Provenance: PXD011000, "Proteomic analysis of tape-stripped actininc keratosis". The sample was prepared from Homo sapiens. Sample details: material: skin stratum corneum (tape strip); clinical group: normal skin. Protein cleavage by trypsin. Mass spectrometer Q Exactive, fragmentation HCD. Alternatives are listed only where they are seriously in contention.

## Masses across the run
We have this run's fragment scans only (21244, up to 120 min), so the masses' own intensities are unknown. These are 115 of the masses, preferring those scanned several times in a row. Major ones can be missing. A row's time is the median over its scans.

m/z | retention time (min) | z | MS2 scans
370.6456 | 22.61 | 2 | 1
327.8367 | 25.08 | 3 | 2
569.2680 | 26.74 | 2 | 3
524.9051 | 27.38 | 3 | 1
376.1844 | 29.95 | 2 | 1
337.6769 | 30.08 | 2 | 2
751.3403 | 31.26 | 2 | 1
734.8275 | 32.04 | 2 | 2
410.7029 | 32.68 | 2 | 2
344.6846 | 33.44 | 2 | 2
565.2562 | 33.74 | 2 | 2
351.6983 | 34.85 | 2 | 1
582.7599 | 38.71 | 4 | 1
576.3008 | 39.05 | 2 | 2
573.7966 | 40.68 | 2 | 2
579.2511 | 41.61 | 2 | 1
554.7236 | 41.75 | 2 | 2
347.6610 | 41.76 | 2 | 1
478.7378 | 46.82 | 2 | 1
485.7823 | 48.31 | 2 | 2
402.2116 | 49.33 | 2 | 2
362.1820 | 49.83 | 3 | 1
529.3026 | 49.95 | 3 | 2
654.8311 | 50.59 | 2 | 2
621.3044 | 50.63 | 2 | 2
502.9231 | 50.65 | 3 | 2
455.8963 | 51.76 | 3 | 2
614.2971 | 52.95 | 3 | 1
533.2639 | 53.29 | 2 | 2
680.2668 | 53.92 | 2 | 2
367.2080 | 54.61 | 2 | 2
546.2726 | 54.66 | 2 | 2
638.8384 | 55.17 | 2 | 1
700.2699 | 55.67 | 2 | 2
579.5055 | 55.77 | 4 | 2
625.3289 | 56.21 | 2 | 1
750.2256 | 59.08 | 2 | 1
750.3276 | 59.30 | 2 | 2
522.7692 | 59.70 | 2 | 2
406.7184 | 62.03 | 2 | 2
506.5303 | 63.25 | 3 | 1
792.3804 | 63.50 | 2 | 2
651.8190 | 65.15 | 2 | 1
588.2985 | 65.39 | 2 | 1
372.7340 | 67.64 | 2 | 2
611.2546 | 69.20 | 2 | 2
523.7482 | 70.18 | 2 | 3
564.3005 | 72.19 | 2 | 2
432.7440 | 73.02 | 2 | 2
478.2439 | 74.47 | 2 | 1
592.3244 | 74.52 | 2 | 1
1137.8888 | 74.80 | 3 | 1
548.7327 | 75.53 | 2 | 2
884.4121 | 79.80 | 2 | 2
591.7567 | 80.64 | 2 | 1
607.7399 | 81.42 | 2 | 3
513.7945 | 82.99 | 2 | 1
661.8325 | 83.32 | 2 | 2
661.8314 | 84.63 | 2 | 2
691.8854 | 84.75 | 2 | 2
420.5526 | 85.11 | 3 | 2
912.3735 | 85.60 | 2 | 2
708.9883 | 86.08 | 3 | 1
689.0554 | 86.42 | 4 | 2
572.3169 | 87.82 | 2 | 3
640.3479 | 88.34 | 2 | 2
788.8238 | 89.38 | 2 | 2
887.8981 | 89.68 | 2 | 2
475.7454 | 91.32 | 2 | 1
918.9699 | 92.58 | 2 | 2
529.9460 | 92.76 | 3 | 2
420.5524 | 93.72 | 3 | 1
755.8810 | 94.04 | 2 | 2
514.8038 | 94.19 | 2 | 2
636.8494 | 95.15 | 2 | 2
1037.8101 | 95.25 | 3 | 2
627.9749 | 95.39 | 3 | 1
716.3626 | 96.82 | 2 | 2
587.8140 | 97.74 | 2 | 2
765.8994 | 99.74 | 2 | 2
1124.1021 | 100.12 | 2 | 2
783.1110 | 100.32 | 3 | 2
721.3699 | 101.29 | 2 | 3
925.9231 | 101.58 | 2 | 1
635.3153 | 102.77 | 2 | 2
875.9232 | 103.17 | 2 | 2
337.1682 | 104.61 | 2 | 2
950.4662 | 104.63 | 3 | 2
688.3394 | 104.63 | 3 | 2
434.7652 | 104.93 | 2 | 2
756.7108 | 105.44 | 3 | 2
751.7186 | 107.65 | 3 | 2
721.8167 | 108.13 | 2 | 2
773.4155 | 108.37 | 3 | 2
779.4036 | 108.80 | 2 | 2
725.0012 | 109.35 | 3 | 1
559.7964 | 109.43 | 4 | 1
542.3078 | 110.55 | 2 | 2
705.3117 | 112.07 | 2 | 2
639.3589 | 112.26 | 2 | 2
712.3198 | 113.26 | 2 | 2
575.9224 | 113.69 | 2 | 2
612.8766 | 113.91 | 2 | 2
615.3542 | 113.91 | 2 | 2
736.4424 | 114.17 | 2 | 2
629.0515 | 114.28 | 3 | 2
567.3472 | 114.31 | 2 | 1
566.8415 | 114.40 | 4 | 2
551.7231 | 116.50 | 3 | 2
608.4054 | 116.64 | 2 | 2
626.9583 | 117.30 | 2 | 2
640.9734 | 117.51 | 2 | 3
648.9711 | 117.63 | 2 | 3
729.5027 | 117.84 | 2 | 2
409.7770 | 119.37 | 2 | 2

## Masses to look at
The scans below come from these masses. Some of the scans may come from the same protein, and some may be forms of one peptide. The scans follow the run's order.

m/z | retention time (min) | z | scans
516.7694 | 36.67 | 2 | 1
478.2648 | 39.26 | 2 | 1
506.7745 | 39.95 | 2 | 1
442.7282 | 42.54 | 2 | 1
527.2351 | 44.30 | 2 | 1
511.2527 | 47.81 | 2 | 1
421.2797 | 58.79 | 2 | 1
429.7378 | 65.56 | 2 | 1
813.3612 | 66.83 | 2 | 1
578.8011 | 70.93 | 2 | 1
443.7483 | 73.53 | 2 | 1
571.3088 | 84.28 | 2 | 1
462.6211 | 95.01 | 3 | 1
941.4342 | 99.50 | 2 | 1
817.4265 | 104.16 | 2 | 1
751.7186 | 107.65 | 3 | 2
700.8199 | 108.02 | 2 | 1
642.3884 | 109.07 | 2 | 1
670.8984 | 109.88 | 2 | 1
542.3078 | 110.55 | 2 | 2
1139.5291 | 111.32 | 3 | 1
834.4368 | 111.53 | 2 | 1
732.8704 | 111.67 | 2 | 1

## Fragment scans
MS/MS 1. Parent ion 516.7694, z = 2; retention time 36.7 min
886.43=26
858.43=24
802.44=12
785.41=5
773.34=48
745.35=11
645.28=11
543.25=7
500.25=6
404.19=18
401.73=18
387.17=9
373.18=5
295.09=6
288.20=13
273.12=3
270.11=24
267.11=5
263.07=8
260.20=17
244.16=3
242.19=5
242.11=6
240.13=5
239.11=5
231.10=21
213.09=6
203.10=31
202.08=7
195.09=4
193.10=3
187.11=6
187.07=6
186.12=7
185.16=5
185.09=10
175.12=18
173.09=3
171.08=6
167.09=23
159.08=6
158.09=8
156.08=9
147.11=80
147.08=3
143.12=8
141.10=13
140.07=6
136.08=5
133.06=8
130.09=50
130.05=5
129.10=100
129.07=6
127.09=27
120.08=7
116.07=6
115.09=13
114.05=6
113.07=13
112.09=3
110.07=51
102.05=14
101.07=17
Peaks accounted for:
mz,ion
147.11,y1+
260.20,y2+
802.44,y6+
401.73,y6++
231.10,b2+
645.28,b5+
773.34,b6+
387.17,b6++
886.43,b7+
129.10,y1-H2O+
130.09,y1-NH3+
242.19,y2-H2O+
785.41,y6-NH3+
213.09,b2-H2O+
203.10,a2+
745.35,a6+
858.43,a7+
543.25,int. EREQ
101.07,imm. Q
102.05,imm. E
112.09,imm. R-NH3
Sequences that fit: {"TEEREQIK": "60%"}
Protein: Keratin, type II cytoskeletal 5 (KRT5, P13647) (or a close relative), if the peptide is right

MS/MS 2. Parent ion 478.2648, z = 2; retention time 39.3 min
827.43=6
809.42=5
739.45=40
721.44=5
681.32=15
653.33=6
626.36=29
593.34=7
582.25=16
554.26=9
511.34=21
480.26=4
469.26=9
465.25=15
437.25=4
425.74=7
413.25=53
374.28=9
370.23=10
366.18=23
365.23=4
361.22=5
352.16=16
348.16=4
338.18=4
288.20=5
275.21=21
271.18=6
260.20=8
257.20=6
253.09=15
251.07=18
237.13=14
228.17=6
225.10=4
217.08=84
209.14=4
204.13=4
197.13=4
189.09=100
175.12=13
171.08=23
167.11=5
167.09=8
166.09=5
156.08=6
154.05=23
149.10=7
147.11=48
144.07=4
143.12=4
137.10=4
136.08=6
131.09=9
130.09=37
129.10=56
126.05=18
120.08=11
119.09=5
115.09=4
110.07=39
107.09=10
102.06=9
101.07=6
Peaks accounted for:
mz,ion
147.11,y1+
275.21,y2+
374.28,y3+
511.34,y4+
626.36,y5+
739.45,y6+
370.23,y6++
217.08,b2+
582.25,b5+
681.32,b6+
809.42,b7+
129.10,y1-H2O+
130.09,y1-NH3+
257.20,y2-H2O+
721.44,y6-H2O+
361.22,y6-H2O++
425.74,y7-H2O++
189.09,a2+
554.26,a5+
653.33,a6+
469.26,parent-H2O++
209.14,int. HV-CO
225.10,int. DH-CO
228.17,int. VK
237.13,int. HV
253.09,int. DH
352.16,int. DHV
365.23,int. HVK
366.18,int. IDH
465.25,int. IDHV
480.26,int. DHVK
102.06,imm. E
110.07,imm. H
Sequences that fit: {"SEIDHVKK": "99%"}
Protein: Keratin, type II cytoskeletal 6A (KRT6A, P02538) (or a close relative)

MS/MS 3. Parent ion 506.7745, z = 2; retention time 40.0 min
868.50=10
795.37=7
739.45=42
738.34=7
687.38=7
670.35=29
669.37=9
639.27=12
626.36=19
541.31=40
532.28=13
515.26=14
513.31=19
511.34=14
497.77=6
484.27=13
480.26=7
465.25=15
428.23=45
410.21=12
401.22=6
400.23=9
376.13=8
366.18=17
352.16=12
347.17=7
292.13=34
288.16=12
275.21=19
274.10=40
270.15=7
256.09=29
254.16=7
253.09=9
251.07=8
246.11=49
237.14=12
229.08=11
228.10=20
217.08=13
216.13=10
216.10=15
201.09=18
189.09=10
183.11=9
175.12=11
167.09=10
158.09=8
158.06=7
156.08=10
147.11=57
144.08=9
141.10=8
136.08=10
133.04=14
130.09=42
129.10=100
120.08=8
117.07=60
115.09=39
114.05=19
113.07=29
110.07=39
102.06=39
Compared with scan 2, this peptide measures about 57.02 Da heavier. Recurring here: scan 2's y1+, y2+, y4+, y5+ and y6+. Moved by the same mass: that scan's b2+ to 274.10, b5+ to 639.27, b6+ to 738.34.
Peaks accounted for:
mz,ion
147.11,y1+
275.21,y2+
511.34,y4+
626.36,y5+
739.45,y6+
868.50,y7+
274.10,b2+
639.27,b5+
738.34,b6+
129.10,y1-H2O+
130.09,y1-NH3+
256.09,b2-H2O+
117.07,a1+
246.11,a2+
497.77,parent-H2O++
352.16,int. DHV
366.18,int. IDH
465.25,int. IDHV
480.26,int. DHVK
102.06,imm. E
110.07,imm. H
Sequences that fit: {"[+57.0215]-SEIDHVKK": "85%"}
Protein: Keratin, type II cytoskeletal 6A (KRT6A, P02538) (or a close relative)

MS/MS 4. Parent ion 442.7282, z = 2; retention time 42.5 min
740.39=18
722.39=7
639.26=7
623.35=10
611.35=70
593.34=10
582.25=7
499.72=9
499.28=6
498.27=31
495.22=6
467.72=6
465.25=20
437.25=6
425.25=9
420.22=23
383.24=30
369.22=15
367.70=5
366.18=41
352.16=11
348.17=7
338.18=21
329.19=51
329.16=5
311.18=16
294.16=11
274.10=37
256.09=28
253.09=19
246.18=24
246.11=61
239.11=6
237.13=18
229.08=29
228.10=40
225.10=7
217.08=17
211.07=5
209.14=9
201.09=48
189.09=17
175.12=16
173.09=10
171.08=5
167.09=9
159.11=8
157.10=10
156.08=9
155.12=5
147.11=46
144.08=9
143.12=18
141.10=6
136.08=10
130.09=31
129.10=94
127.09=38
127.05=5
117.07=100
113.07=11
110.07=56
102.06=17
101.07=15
Compared with scan 3, this peptide measures about 128.09 Da lighter. Recurring here: that scan's b2+ and y1+. Shifted by that mass: scan 3's y4+ to 383.24 (y3+ here), y5+ to 498.27 (y4+ here), y6+ to 611.35 (y5+ here), y7+ to 740.39 (y6+ here).
Peaks accounted for:
mz,ion
147.11,y1+
246.18,y2+
383.24,y3+
498.27,y4+
611.35,y5+
740.39,y6+
274.10,b2+
129.10,y1-H2O+
130.09,y1-NH3+
593.34,y5-H2O+
722.39,y6-H2O+
256.09,b2-H2O+
117.07,a1+
246.11,a2+
209.14,int. HV-CO
225.10,int. DH-CO
237.13,int. HV
253.09,int. DH
352.16,int. DHV
366.18,int. IDH
465.25,int. IDHV
495.22,int. EIDH
102.06,imm. E
110.07,imm. H
Sequences that fit: {"[+57.0215]-SEIDHVK": "85%"}
Protein: Keratin, type II cytoskeletal 6A (KRT6A, P02538) (or a close relative)

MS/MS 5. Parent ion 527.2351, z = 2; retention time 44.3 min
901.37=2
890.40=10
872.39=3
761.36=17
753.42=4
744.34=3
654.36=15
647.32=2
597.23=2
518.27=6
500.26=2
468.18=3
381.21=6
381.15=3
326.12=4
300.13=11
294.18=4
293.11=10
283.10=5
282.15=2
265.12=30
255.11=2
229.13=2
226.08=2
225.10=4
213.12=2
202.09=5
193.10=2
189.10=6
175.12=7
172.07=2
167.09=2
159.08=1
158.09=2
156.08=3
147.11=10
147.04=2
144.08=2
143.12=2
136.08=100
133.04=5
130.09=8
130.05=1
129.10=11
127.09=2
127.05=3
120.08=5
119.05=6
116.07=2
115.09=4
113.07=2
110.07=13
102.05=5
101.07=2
Peaks accounted for:
mz,ion
147.11,y1+
294.18,y2+
381.21,y3+
518.27,y4+
647.32,y5+
761.36,y6+
890.40,y7+
293.11,b2+
129.10,y1-H2O+
130.09,y1-NH3+
500.26,y4-H2O+
744.34,y6-NH3+
872.39,y7-H2O+
265.12,a2+
225.10,int. HS
381.15,int. NEH
468.18,int. NEHS
102.05,imm. E
110.07,imm. H
120.08,imm. F
136.08,imm. Y
Sequences that fit: {"YENEHSFK": "99%"}
Protein: Keratin, type I cytoskeletal 23 (KRT23, Q9C075) (or a close relative)

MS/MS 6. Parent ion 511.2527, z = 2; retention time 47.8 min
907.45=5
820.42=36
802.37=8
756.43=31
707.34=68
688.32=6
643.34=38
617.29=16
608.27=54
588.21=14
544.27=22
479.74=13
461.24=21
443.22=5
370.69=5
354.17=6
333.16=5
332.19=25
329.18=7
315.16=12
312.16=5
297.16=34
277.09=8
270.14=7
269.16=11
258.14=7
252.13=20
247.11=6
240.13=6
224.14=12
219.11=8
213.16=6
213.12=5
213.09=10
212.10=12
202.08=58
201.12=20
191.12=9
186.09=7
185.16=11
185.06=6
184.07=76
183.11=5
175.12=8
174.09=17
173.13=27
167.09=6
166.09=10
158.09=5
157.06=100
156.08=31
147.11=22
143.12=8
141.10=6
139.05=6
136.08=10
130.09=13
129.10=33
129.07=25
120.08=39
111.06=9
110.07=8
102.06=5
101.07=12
Peaks accounted for:
mz,ion
147.11,y1+
332.19,y3+
461.24,y4+
608.27,y5+
707.34,y6+
354.17,y6++
820.42,y7+
907.45,y8+
202.08,b2+
315.16,b3+
129.10,y1-H2O+
130.09,y1-NH3+
258.14,y2-NH3+
443.22,y4-H2O+
544.27,y5-CH4SO+
643.34,y6-CH4SO+
756.43,y7-CH4SO+
184.07,b2-H2O+
297.16,b3-H2O+
174.09,a2+
158.09,int. GQ-CO
173.13,int. SL-CO
183.11,int. SL-H2O
185.16,int. LV-CO
186.09,int. GQ
201.12,int. SL
213.16,int. LV
247.11,int. VM[+15.9949]
277.09,int. M[+15.9949]E
101.07,imm. Q
102.06,imm. E
Sequences that fit: {"[+57.0215]-GSLVM[+15.9949]EGQK": "90%"}
Protein: Alpha-2-macroglobulin-like protein 1 (A2ML1, A8K2U0)

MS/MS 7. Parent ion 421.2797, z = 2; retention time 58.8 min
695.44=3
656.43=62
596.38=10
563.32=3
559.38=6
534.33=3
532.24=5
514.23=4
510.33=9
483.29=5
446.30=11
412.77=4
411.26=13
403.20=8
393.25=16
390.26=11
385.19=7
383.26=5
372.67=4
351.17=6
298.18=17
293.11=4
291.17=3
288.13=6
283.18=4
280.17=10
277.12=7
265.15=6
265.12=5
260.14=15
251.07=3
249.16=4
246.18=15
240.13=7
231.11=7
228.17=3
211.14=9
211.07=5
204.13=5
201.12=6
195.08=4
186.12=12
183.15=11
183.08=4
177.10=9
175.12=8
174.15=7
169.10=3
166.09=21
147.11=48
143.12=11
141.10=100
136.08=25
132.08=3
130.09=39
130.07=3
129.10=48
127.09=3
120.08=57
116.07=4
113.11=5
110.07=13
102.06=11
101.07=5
Peaks accounted for:
mz,ion
147.11,y1+
246.18,y2+
446.30,y4+
559.38,y5+
656.43,y6+
186.12,b1+
283.18,b2+
483.29,b4+
596.38,b5+
695.44,b6+
129.10,y1-H2O+
130.09,y1-NH3+
228.17,y2-H2O+
412.77,parent-NH3++
280.17,int. PIS-H2O
298.18,int. PIS
411.26,int. PISI
510.33,int. PISIV
Sequences that fit: {"[+57.0215]-KPISIVK": "40%", "[+57.0215]-KPLSLVK": "40%"}
These differ only by I and L, which have the same mass.
Protein: Centrosomal protein of 70 kDa (CEP70, Q8NHQ1) (or a close relative)

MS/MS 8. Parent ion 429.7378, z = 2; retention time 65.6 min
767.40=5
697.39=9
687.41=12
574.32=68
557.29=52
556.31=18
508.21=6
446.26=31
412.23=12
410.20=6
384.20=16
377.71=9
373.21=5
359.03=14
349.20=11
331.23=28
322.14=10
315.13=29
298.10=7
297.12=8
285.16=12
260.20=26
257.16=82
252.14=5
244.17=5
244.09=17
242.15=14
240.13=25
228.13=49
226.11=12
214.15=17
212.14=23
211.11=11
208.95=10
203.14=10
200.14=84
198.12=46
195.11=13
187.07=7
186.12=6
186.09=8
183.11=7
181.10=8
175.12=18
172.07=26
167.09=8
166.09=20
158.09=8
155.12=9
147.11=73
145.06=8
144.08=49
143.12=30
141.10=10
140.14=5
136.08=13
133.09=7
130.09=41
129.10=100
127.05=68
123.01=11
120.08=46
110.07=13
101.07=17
Peaks accounted for:
mz,ion
147.11,y1+
260.20,y2+
331.23,y3+
446.26,y4+
574.32,y5+
687.41,y6+
172.07,b1+
285.16,b2+
129.10,y1-H2O+
130.09,y1-NH3+
556.31,y5-H2O+
557.29,y5-NH3+
144.08,a1+
257.16,a2+
315.13,int. QDA
101.07,imm. Q
Sequences that fit: {"[+57.0215]-NIQDALK": "90%"}
Protein: Alpha-2-macroglobulin-like protein 1 (A2ML1, A8K2U0)

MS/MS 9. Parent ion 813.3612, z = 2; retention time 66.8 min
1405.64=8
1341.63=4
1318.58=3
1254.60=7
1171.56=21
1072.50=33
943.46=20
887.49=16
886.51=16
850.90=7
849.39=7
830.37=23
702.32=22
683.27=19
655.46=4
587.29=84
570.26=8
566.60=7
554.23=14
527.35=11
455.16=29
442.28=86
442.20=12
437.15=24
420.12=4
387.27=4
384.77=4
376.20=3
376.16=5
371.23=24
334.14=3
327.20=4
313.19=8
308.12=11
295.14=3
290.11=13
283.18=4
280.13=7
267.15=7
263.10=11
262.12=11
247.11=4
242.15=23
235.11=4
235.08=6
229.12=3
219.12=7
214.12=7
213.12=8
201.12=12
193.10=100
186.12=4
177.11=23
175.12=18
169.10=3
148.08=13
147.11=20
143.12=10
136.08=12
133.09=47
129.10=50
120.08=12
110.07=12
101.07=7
Peaks accounted for:
mz,ion
175.12,y1+
376.20,y3+
587.29,y5+
702.32,y6+
830.37,y7+
943.46,y8+
1072.50,y9+
1171.56,y10+
1405.64,y12+
308.12,b2+
455.16,b3+
554.23,b4+
683.27,b5+
570.26,y5-NH3+
1341.63,y12-CH4SO+
290.11,b2-H2O+
437.15,b3-H2O+
193.10,a1+
280.13,a2+
201.12,int. VE-CO
219.12,int. M[+15.9949]V-CO
229.12,int. VE
235.08,int. SM[+15.9949]
242.15,int. LQ
247.11,int. M[+15.9949]V
334.14,int. SM[+15.9949]V
376.16,int. M[+15.9949]VE
101.07,imm. Q
136.08,imm. Y
Sequences that fit: {"[+57.0215]-YSM[+15.9949]VELQDPNSNR": "90%"}
Protein: Alpha-2-macroglobulin-like protein 1 (A2ML1, A8K2U0)

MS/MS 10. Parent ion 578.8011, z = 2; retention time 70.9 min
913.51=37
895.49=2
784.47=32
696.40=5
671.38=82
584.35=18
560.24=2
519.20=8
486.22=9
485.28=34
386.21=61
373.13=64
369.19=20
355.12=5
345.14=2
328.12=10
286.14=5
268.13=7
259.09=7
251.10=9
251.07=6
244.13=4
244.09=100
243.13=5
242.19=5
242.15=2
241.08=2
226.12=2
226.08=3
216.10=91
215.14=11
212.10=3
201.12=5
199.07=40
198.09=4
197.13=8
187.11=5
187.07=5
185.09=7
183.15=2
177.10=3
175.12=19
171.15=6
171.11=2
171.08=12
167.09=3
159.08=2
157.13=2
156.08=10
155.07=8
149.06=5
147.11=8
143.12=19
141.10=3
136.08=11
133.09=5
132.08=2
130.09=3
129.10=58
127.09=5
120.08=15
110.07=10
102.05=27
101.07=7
Peaks accounted for:
mz,ion
175.12,y1+
386.21,y3+
485.28,y4+
584.35,y5+
671.38,y6+
784.47,y7+
913.51,y8+
244.09,b2+
373.13,b3+
486.22,b4+
369.19,y3-NH3+
895.49,y8-H2O+
226.08,b2-H2O+
355.12,b3-H2O+
216.10,a2+
345.14,a3+
187.11,int. SV
197.13,int. VP
201.12,int. IS
212.10,int. PN
215.14,int. EI-CO
241.08,int. EE-H2O
243.13,int. EI
259.09,int. EE
102.05,imm. E
Sequences that fit: {"[+57.0215]-GEEISVVPNR": "45%", "GE[+57.0215]EISVVPNR": "25%"}
The fragments leave the site open.
Protein: Interleukin-36 receptor antagonist protein (IL36RN, Q9UBH0), if the peptide is right

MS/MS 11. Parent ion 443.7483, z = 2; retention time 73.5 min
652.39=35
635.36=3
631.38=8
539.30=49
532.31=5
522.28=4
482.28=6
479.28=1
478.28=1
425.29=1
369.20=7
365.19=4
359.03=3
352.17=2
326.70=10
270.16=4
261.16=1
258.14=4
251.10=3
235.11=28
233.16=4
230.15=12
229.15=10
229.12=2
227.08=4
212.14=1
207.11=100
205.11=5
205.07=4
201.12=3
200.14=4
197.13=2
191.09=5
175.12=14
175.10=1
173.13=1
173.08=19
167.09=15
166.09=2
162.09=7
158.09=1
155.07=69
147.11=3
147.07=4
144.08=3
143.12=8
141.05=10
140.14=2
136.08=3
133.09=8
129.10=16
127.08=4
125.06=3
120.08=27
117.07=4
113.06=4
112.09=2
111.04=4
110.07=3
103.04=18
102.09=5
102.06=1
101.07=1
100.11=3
Peaks accounted for:
mz,ion
175.12,y1+
369.20,y2+
482.28,y3+
539.30,y4+
270.16,y4++
652.39,y5+
326.70,y5++
235.11,b2+
158.09,y1-NH3+
352.17,y2-NH3+
522.28,y4-NH3+
635.36,y5-NH3+
207.11,a2+
233.16,int. FL-CO
261.16,int. FL
365.19,int. GIH[+57.0215]
478.28,int. LGIH[+57.0215]
110.07,imm. H
112.09,imm. R-NH3
120.08,imm. F
Sequences that fit: {"SFLGIH[+57.0215]R": "90%"}
Protein: Alpha-2-macroglobulin-like protein 1 (A2ML1, A8K2U0)

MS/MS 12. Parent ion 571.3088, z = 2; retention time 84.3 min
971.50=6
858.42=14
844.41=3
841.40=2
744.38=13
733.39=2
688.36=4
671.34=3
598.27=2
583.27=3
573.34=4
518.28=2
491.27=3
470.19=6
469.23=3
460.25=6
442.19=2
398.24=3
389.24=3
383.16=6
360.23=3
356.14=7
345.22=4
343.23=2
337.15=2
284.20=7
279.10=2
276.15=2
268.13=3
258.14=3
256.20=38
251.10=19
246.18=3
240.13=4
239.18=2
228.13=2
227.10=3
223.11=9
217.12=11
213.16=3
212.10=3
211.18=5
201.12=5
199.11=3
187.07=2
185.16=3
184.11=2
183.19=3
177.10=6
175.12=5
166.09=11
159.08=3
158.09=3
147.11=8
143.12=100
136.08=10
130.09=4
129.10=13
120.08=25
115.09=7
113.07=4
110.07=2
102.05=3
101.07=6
Peaks accounted for:
mz,ion
147.11,y1+
276.15,y2+
389.24,y3+
518.28,y4+
744.38,y6+
858.42,y7+
971.50,y8+
284.20,b2+
398.24,b3+
129.10,y1-H2O+
130.09,y1-NH3+
258.14,y2-H2O+
841.40,y7-NH3+
143.12,a1+
256.20,a2+
184.11,int. NP-CO
199.11,int. PE-CO
212.10,int. NP
227.10,int. PE
228.13,int. LN
356.14,int. PEE
469.23,int. PEEI
470.19,int. NPEE
598.27,int. PEEIE
102.05,imm. E
Sequences that fit: {"[+57.0215]-ILNPEEIEK": "85%"}
Protein: Proteasome subunit alpha type-7 (PSMA7, O14818)

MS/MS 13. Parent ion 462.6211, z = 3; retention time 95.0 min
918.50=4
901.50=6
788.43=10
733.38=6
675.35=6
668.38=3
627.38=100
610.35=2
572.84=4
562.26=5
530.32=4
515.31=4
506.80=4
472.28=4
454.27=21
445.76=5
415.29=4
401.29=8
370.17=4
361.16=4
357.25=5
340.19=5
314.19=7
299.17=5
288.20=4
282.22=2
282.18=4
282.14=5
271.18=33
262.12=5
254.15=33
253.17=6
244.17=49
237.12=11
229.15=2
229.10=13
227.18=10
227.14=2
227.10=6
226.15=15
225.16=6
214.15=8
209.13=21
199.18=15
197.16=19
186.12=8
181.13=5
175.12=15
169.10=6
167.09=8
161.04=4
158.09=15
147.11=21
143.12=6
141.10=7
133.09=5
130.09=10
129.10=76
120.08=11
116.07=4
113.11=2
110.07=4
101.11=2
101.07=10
Peaks accounted for:
mz,ion
147.11,y1+
244.17,y2+
357.25,y3+
472.28,y4+
733.38,y6+
186.12,b1+
515.31,b8++
129.10,y1-H2O+
130.09,y1-NH3+
226.15,y2-H2O+
227.14,y2-NH3+
454.27,y4-H2O+
282.18,b2-NH3+
141.10,b2-H2O++
506.80,b8-NH3++
101.11,imm. K
120.08,imm. F
Sequences that fit: {"[+57.0215]-KIIIKNFDIPK": "80%"}
Protein: Prolactin-inducible protein (PIP, P12273), if the peptide is right

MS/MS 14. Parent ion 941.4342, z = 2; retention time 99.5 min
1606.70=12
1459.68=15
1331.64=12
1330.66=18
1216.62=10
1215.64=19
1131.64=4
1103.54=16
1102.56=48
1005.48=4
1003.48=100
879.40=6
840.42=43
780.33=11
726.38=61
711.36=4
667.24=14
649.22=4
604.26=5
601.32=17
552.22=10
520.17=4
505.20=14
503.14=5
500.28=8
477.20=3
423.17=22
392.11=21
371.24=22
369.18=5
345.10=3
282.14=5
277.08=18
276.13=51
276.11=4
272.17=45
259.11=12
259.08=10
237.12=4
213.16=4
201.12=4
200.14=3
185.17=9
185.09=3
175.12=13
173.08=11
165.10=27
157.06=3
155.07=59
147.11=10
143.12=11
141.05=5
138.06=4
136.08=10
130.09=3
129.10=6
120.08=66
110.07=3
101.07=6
Peaks accounted for:
mz,ion
175.12,y1+
272.17,y2+
371.24,y3+
500.28,y4+
726.38,y6+
840.42,y7+
1003.48,y8+
1102.56,y9+
1215.64,y10+
1330.66,y11+
276.13,b2+
423.17,b3+
552.22,b4+
667.24,b5+
780.33,b6+
879.40,b7+
259.11,b2-NH3+
649.22,b5-H2O+
185.17,int. LV-CO
213.16,int. LV
259.08,int. M[+15.9949]E-H2O
277.08,int. M[+15.9949]E
392.11,int. M[+15.9949]ED
505.20,int. M[+15.9949]EDL
520.17,int. QM[+15.9949]ED
101.07,imm. Q
120.08,imm. F
136.08,imm. Y
Sequences that fit: {"FQM[+15.9949]EDLVYNPEQ[+0.9840]VPR": "99%"}
Protein: Alpha-2-macroglobulin-like protein 1 (A2ML1, A8K2U0)

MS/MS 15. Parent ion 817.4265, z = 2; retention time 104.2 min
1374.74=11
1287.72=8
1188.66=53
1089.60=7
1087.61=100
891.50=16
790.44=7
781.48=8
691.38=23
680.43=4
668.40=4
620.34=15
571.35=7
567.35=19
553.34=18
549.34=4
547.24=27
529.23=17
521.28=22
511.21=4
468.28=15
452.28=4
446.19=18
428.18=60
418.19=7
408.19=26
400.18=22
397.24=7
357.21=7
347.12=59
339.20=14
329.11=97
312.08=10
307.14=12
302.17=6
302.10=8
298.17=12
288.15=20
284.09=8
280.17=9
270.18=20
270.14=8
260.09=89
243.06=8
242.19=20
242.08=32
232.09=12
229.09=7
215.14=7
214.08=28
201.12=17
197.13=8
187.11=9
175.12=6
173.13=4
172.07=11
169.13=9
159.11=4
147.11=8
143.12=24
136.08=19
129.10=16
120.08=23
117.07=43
Peaks accounted for:
mz,ion
147.11,y1+
307.14,y2+
408.19,y3+
521.28,y4+
620.34,y5+
691.38,y6+
790.44,y7+
891.50,y8+
1087.61,y10+
1188.66,y11+
1287.72,y12+
260.09,b2+
347.12,b3+
446.19,b4+
547.24,b5+
129.10,y1-H2O+
242.08,b2-H2O+
329.11,b3-H2O+
428.18,b4-H2O+
529.23,b5-H2O+
117.07,a1+
232.09,a2+
418.19,a4+
159.11,int. SV-CO
169.13,int. PV-CO
173.13,int. VT-CO
187.11,int. SV
197.13,int. PV
201.12,int. VT
215.14,int. IT
270.14,int. SVT-H2O
270.18,int. VAV
280.17,int. VTP-H2O
288.15,int. SVT
298.17,int. VTP
397.24,int. VTPV
468.28,int. PVTVA
567.35,int. PVTVAV
Sequences that fit: {"[+57.0215]-SDSVTPVTVAVITC[+57.0215]K": "75%"}
Protein: Interleukin-36 gamma (IL36G, Q9NZH8), if the peptide is right

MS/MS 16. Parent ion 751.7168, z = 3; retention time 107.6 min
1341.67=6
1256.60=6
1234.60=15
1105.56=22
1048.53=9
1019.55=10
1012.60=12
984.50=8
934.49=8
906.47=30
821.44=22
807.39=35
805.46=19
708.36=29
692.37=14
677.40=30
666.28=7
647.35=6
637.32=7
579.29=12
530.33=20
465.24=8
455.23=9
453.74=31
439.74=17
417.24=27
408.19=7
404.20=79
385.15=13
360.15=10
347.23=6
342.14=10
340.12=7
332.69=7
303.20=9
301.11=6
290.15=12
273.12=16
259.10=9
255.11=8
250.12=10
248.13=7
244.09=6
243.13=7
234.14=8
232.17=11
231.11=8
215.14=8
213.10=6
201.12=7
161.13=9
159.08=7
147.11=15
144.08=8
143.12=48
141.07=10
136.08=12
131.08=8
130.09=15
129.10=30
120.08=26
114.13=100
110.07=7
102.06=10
Peaks accounted for:
mz,ion
147.11,y1+
906.47,y7+
453.74,y7++
1019.55,y8+
934.49,b8+
1234.60,b11+
129.10,y1-H2O+
130.09,y1-NH3+
102.06,imm. E
136.08,imm. Y
Sequences that fit: {"KIIC[+57.0215]M[+31.9898]GAKENGLPLEYQEK": "35%"}
Protein: Gamma-glutamylcyclotransferase (GGCT, O75223), if the peptide is right

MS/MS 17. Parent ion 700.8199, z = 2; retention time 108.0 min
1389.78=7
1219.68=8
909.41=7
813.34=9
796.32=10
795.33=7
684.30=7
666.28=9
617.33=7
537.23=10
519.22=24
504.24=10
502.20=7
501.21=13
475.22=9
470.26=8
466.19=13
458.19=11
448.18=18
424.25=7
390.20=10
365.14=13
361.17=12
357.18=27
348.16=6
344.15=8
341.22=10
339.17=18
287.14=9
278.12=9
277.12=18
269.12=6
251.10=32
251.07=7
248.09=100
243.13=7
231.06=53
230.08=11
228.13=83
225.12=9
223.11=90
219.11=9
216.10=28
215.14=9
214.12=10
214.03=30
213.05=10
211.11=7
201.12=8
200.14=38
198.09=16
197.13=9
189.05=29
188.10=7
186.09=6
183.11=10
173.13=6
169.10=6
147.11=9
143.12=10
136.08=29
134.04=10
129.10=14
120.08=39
Peaks accounted for:
mz,ion
134.04,y1+
248.09,y2+
361.17,y3+
475.22,y4+
251.10,b2+
365.14,b3+
466.19,b4+
537.23,b5+
684.30,b6+
813.34,b7+
230.08,y2-H2O+
231.06,y2-NH3+
344.15,y3-NH3+
458.19,y4-NH3+
448.18,b4-H2O+
519.22,b5-H2O+
666.28,b6-H2O+
795.33,b7-H2O+
796.32,b7-NH3+
223.11,a2+
188.10,int. NT-CO
198.09,int. NT-H2O
200.14,int. LN-CO
215.14,int. EL-CO
216.10,int. NT
219.11,int. AF
225.12,int. EL-H2O
228.13,int. LN
243.13,int. EL
269.12,int. NTA-H2O
277.12,int. FE
278.12,int. YN
287.14,int. NTA
339.17,int. ELN-H2O
341.22,int. LNI
348.16,int. AFE
357.18,int. ELN
390.20,int. FEL
470.26,int. ELNI
504.24,int. FELN
120.08,imm. F
136.08,imm. Y
Sequences that fit: {"SYNTAFELNIND": "99%"}
Protein: Interleukin-36 gamma (IL36G, Q9NZH8)

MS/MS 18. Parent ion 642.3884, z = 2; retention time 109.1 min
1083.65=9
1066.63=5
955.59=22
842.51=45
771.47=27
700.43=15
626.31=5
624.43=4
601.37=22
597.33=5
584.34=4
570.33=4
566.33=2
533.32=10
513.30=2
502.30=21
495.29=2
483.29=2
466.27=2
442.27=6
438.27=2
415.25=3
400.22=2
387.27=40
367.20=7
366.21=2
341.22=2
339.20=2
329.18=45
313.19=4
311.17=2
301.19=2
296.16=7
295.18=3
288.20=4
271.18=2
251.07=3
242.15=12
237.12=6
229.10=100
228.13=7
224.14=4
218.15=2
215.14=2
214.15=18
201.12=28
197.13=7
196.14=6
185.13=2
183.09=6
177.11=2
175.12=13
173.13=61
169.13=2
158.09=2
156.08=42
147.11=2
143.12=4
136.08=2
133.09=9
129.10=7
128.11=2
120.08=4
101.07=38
Peaks accounted for:
mz,ion
175.12,y1+
288.20,y2+
387.27,y3+
502.30,y4+
601.37,y5+
700.43,y6+
771.47,y7+
842.51,y8+
955.59,y9+
1083.65,y10+
201.12,b2+
329.18,b3+
442.27,b4+
513.30,b5+
584.34,b6+
158.09,y1-NH3+
271.18,y2-NH3+
1066.63,y10-NH3+
533.32,y10-H2O++
311.17,b3-H2O+
495.29,b5-H2O+
566.33,b6-H2O+
173.13,a2+
301.19,a3+
185.13,int. IA
214.15,int. QI-CO
228.13,int. VQ
242.15,int. QI
341.22,int. VQI
101.07,imm. Q
Sequences that fit: {"TVQIAAVVDVIR": "99%"}
Protein: Prolactin-inducible protein (PIP, P12273)

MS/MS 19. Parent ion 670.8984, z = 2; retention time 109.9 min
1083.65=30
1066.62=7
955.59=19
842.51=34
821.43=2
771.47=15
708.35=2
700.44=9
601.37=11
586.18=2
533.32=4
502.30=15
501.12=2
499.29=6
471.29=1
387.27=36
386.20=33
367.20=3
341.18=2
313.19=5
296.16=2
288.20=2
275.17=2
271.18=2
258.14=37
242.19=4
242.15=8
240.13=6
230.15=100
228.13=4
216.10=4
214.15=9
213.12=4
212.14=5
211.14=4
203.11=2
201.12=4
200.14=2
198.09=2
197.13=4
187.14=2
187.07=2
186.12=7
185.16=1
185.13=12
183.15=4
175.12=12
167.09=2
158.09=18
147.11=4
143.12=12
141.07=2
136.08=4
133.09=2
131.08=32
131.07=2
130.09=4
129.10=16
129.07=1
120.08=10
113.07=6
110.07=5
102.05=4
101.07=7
Relative to scan 18, this peptide measures about 57.02 Da heavier. The peaks in common include that scan's y3+, y4+, y5+, y6+, y7+, y8+, y9+ and y10+. Shifted by that mass: that scan's b2+ to 258.14, b3+ to 386.20, b4+ to 499.29.
Peaks accounted for:
mz,ion
175.12,y1+
288.20,y2+
387.27,y3+
502.30,y4+
601.37,y5+
700.44,y6+
771.47,y7+
842.51,y8+
955.59,y9+
1083.65,y10+
258.14,b2+
386.20,b3+
499.29,b4+
158.09,y1-NH3+
271.18,y2-NH3+
1066.62,y10-NH3+
533.32,y10-H2O++
240.13,b2-H2O+
131.08,a1+
230.15,a2+
185.13,int. IA
200.14,int. VQ-CO
214.15,int. QI-CO
228.13,int. VQ
242.15,int. QI
313.19,int. QIA
101.07,imm. Q
Sequences that fit: {"[+57.0215]-TVQIAAVVDVIR": "70%"}
Protein: Prolactin-inducible protein (PIP, P12273), if the peptide is right

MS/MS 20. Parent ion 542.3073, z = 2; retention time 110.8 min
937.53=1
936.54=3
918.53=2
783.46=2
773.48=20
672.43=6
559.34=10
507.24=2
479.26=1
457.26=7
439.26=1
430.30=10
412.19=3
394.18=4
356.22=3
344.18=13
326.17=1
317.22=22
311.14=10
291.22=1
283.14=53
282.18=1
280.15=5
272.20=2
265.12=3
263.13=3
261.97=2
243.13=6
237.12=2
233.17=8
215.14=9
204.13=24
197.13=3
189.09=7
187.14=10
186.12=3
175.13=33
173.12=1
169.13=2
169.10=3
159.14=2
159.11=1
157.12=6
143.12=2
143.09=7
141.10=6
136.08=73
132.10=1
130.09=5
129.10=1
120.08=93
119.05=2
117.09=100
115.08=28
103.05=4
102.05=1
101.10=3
Peaks accounted for: no assignments
Sequences that fit: no reliable match

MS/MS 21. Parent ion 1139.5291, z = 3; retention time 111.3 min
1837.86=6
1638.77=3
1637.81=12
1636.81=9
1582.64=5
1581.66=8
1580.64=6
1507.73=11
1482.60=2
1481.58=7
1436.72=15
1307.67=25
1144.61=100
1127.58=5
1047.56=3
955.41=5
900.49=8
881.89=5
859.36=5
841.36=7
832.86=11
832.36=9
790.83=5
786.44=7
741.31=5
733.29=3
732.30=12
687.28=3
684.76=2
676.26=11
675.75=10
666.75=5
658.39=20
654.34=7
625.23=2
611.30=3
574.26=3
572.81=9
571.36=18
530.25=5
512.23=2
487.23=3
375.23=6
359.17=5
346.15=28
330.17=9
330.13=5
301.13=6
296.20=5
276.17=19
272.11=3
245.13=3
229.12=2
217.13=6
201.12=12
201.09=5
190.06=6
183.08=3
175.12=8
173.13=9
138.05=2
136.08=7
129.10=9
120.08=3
Peaks accounted for:
mz,ion
175.12,y1+
276.17,y2+
375.23,y3+
571.36,y5+
658.39,y6+
786.44,y7+
900.49,y8+
1047.56,y9+
1144.61,y10+
572.81,y10++
1307.67,y11+
654.34,y11++
1436.72,y12+
1507.73,y13+
1636.81,y14+
346.15,b2+
687.28,b5+
859.36,b7+
684.76,b11++
741.31,b12++
790.83,b13++
841.36,b14++
955.41,b16++
1127.58,y10-NH3+
625.23,b10-H2O++
675.75,b11-H2O++
676.26,b11-NH3++
732.30,b12-H2O++
832.36,b14-H2O++
832.86,b14-NH3++
881.89,b15-H2O++
190.06,a1+
173.13,int. VT-CO
183.08,int. EA-H2O
201.09,int. EA
201.12,int. VT
217.13,int. PF-CO
229.12,int. VE
245.13,int. PF
296.20,int. PVV
330.13,int. EAE
330.17,int. TVE
359.17,int. PFN
487.23,int. PFNQ
574.26,int. PFNQS
120.08,imm. F
136.08,imm. Y
1637.81,y14+ isotope
Sequences that fit: {"[+57.0215]-C[+57.0215]KPEDTAC[+57.0215]M[+15.9949]TTLVTVEAEYPFNQSPVVTR": "65%"}
Protein: Secreted Ly-6/uPAR-related protein 1 (SLURP1, P55000), if the peptide is right

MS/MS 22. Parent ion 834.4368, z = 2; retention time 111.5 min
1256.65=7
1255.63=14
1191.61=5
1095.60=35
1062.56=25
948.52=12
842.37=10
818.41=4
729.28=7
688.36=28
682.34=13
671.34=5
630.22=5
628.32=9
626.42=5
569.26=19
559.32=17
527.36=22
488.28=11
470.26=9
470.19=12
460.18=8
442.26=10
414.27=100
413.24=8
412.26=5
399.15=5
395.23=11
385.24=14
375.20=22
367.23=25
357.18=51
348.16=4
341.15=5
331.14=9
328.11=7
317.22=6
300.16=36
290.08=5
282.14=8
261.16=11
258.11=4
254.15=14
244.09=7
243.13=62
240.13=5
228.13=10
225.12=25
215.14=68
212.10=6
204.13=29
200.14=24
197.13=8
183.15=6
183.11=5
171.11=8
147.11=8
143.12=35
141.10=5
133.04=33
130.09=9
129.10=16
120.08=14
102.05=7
Peaks accounted for: no assignments
Sequences that fit: unidentified

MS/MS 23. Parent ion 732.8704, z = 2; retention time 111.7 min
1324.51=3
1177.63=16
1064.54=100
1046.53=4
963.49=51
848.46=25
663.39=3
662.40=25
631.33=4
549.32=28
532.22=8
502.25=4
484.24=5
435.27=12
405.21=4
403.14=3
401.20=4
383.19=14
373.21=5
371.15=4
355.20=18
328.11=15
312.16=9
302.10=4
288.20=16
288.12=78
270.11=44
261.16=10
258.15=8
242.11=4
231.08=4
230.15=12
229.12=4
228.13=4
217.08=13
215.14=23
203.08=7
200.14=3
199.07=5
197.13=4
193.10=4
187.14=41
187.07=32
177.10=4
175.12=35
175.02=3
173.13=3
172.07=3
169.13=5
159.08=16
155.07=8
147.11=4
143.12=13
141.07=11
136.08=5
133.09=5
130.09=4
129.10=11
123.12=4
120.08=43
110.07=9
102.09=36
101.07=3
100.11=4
Peaks accounted for:
mz,ion
175.12,y1+
288.20,y2+
435.27,y3+
549.32,y4+
662.40,y5+
848.46,y6+
963.49,y7+
1064.54,y8+
1177.63,y9+
187.07,b2+
288.12,b3+
401.20,b4+
502.25,b5+
1046.53,y8-H2O+
270.11,b3-H2O+
383.19,b4-H2O+
484.24,b5-H2O+
159.08,a2+
373.21,a4+
187.14,int. TL-CO
197.13,int. TL-H2O
199.07,int. DT-H2O
200.14,int. IN-CO
215.14,int. TL
217.08,int. DT
228.13,int. IN
261.16,int. FL
302.10,int. DE[+57.0215]
403.14,int. TDE[+57.0215]
120.08,imm. F
Sequences that fit: {"ADTLTDE[+57.0215]INFLR": "75%"}
Protein: Keratin, type II cytoskeletal 6A (KRT6A, P02538) (or a close relative), if the peptide is right

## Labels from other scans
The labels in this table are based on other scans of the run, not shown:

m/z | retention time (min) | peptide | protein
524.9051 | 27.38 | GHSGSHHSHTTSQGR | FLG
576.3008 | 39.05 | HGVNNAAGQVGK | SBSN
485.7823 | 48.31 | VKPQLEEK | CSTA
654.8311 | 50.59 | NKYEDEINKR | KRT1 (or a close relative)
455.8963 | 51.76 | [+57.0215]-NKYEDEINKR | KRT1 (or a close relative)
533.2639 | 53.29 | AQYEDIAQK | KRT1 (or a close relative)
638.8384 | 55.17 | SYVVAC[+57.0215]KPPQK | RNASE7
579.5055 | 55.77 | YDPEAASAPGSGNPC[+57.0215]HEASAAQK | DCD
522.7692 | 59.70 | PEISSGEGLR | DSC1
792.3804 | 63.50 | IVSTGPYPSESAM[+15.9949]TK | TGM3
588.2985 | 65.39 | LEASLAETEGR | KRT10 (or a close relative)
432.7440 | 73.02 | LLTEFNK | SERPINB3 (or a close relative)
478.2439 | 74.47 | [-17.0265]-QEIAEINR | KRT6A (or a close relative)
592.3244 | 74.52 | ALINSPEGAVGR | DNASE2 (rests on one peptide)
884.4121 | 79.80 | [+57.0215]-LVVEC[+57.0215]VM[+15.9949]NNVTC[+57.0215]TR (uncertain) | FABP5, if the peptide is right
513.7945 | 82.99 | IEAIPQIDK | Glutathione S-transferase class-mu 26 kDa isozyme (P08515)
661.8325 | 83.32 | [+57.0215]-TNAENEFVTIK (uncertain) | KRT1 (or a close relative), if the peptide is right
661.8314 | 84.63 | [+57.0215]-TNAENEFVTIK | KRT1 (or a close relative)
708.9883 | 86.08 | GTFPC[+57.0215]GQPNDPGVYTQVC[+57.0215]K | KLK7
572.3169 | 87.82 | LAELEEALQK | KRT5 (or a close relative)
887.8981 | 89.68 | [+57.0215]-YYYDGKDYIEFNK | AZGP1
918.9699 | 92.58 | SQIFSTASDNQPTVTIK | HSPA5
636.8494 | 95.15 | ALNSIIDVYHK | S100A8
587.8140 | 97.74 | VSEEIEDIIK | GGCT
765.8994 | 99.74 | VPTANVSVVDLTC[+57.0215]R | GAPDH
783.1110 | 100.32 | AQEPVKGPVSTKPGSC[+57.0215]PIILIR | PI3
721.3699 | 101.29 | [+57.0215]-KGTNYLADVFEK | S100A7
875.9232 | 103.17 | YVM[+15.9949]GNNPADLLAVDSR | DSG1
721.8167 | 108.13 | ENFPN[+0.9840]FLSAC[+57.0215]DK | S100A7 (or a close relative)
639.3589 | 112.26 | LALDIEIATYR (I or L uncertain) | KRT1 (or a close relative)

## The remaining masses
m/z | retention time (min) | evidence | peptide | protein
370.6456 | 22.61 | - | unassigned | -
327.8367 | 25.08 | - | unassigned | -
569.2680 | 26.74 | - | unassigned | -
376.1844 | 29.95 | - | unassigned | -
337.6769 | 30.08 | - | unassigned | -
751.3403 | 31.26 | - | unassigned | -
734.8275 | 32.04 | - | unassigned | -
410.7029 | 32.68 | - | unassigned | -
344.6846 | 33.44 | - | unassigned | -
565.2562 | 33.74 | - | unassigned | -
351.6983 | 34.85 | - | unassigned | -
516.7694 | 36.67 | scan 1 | TEEREQIK (uncertain) | KRT5 (or a close relative), if the peptide is right
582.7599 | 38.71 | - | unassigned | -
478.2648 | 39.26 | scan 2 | SEIDHVKK | KRT6A (or a close relative)
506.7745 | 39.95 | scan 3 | [+57.0215]-SEIDHVKK | KRT6A (or a close relative)
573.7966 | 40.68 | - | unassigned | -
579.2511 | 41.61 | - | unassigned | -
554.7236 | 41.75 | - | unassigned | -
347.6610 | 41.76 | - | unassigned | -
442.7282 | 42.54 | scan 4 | [+57.0215]-SEIDHVK | KRT6A (or a close relative)
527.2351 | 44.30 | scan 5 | YENEHSFK | KRT23 (or a close relative)
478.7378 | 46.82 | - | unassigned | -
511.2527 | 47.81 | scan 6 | [+57.0215]-GSLVM[+15.9949]EGQK | A2ML1
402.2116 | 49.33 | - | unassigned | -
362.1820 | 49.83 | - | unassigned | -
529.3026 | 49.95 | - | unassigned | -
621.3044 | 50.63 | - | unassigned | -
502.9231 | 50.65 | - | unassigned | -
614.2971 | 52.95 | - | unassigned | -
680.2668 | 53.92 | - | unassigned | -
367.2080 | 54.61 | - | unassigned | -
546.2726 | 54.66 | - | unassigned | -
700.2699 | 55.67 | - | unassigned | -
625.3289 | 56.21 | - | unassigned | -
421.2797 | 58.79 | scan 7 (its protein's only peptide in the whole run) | [+57.0215]-KPISIVK (I or L uncertain) | CEP70 (or a close relative) (rests on one peptide)
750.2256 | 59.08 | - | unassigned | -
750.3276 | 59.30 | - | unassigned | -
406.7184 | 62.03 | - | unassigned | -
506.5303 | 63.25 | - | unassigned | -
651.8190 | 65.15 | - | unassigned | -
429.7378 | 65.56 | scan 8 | [+57.0215]-NIQDALK | A2ML1
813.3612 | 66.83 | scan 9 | [+57.0215]-YSM[+15.9949]VELQDPNSNR | A2ML1
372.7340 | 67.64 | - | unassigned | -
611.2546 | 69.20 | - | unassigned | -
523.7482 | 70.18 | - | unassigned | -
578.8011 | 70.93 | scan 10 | [+57.0215]-GEEISVVPNR (only a guess) | IL36RN, if the peptide is right
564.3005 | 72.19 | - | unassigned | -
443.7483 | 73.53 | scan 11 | SFLGIH[+57.0215]R | A2ML1
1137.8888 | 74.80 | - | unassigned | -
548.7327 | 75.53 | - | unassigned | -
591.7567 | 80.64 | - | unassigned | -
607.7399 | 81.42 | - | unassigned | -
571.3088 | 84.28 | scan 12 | [+57.0215]-ILNPEEIEK | PSMA7
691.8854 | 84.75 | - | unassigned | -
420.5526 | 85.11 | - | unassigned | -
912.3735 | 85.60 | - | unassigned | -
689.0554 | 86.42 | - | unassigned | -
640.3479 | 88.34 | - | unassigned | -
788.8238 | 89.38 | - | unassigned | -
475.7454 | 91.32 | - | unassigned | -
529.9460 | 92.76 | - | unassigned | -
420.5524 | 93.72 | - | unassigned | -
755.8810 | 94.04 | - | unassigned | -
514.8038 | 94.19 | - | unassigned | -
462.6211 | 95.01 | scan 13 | [+57.0215]-KIIIKNFDIPK (uncertain) | PIP, if the peptide is right
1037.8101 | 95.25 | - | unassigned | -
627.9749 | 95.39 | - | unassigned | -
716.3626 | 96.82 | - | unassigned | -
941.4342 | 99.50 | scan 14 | FQM[+15.9949]EDLVYNPEQ[+0.9840]VPR | A2ML1
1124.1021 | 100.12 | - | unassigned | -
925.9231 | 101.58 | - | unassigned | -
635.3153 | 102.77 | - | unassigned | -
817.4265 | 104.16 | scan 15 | [+57.0215]-SDSVTPVTVAVITC[+57.0215]K (uncertain) | IL36G, if the peptide is right
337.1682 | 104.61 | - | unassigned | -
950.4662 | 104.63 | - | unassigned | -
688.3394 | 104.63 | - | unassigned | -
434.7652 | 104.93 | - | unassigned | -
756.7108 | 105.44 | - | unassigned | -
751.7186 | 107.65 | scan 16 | KIIC[+57.0215]M[+31.9898]GAKENGLPLEYQEK (only a guess) | GGCT, if the peptide is right
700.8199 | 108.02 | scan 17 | SYNTAFELNIND | IL36G
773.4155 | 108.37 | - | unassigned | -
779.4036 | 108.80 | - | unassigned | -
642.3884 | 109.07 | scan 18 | TVQIAAVVDVIR | PIP
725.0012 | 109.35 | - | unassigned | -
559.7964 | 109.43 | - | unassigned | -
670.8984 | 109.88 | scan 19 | [+57.0215]-TVQIAAVVDVIR (uncertain) | PIP, if the peptide is right
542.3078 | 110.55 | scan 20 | unassigned | -
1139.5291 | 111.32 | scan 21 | [+57.0215]-C[+57.0215]KPEDTAC[+57.0215]M[+15.9949]TTLVTVEAEYPFNQSPVVTR (uncertain) | SLURP1, if the peptide is right
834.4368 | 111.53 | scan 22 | unassigned | -
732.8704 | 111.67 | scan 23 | ADTLTDE[+57.0215]INFLR (uncertain) | KRT6A (or a close relative), if the peptide is right
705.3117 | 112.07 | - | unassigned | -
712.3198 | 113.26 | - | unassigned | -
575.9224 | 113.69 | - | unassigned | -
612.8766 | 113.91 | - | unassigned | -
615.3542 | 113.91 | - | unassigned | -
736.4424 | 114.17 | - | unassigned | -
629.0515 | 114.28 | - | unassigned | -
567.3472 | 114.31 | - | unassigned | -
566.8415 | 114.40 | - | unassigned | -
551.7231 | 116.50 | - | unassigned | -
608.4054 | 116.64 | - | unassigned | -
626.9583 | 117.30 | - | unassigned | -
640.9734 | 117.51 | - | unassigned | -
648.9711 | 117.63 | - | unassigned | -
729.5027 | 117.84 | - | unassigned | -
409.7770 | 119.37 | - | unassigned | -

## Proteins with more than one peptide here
- Scans 2, 3 and 4: 2 peptides of Keratin, type II cytoskeletal 6A (KRT6A, P02538). These scans cover residues 393-400 of its 564 residues. Each could also come from a close relative. Scan 23 may belong here too.
- Scans 6, 8, 9, 11 and 14: 5 peptides of Alpha-2-macroglobulin-like protein 1 (A2ML1, A8K2U0). These scans cover residues 155-167, 419-433, 451-457, 497-505 and 1058-1064 of its 1454 residues.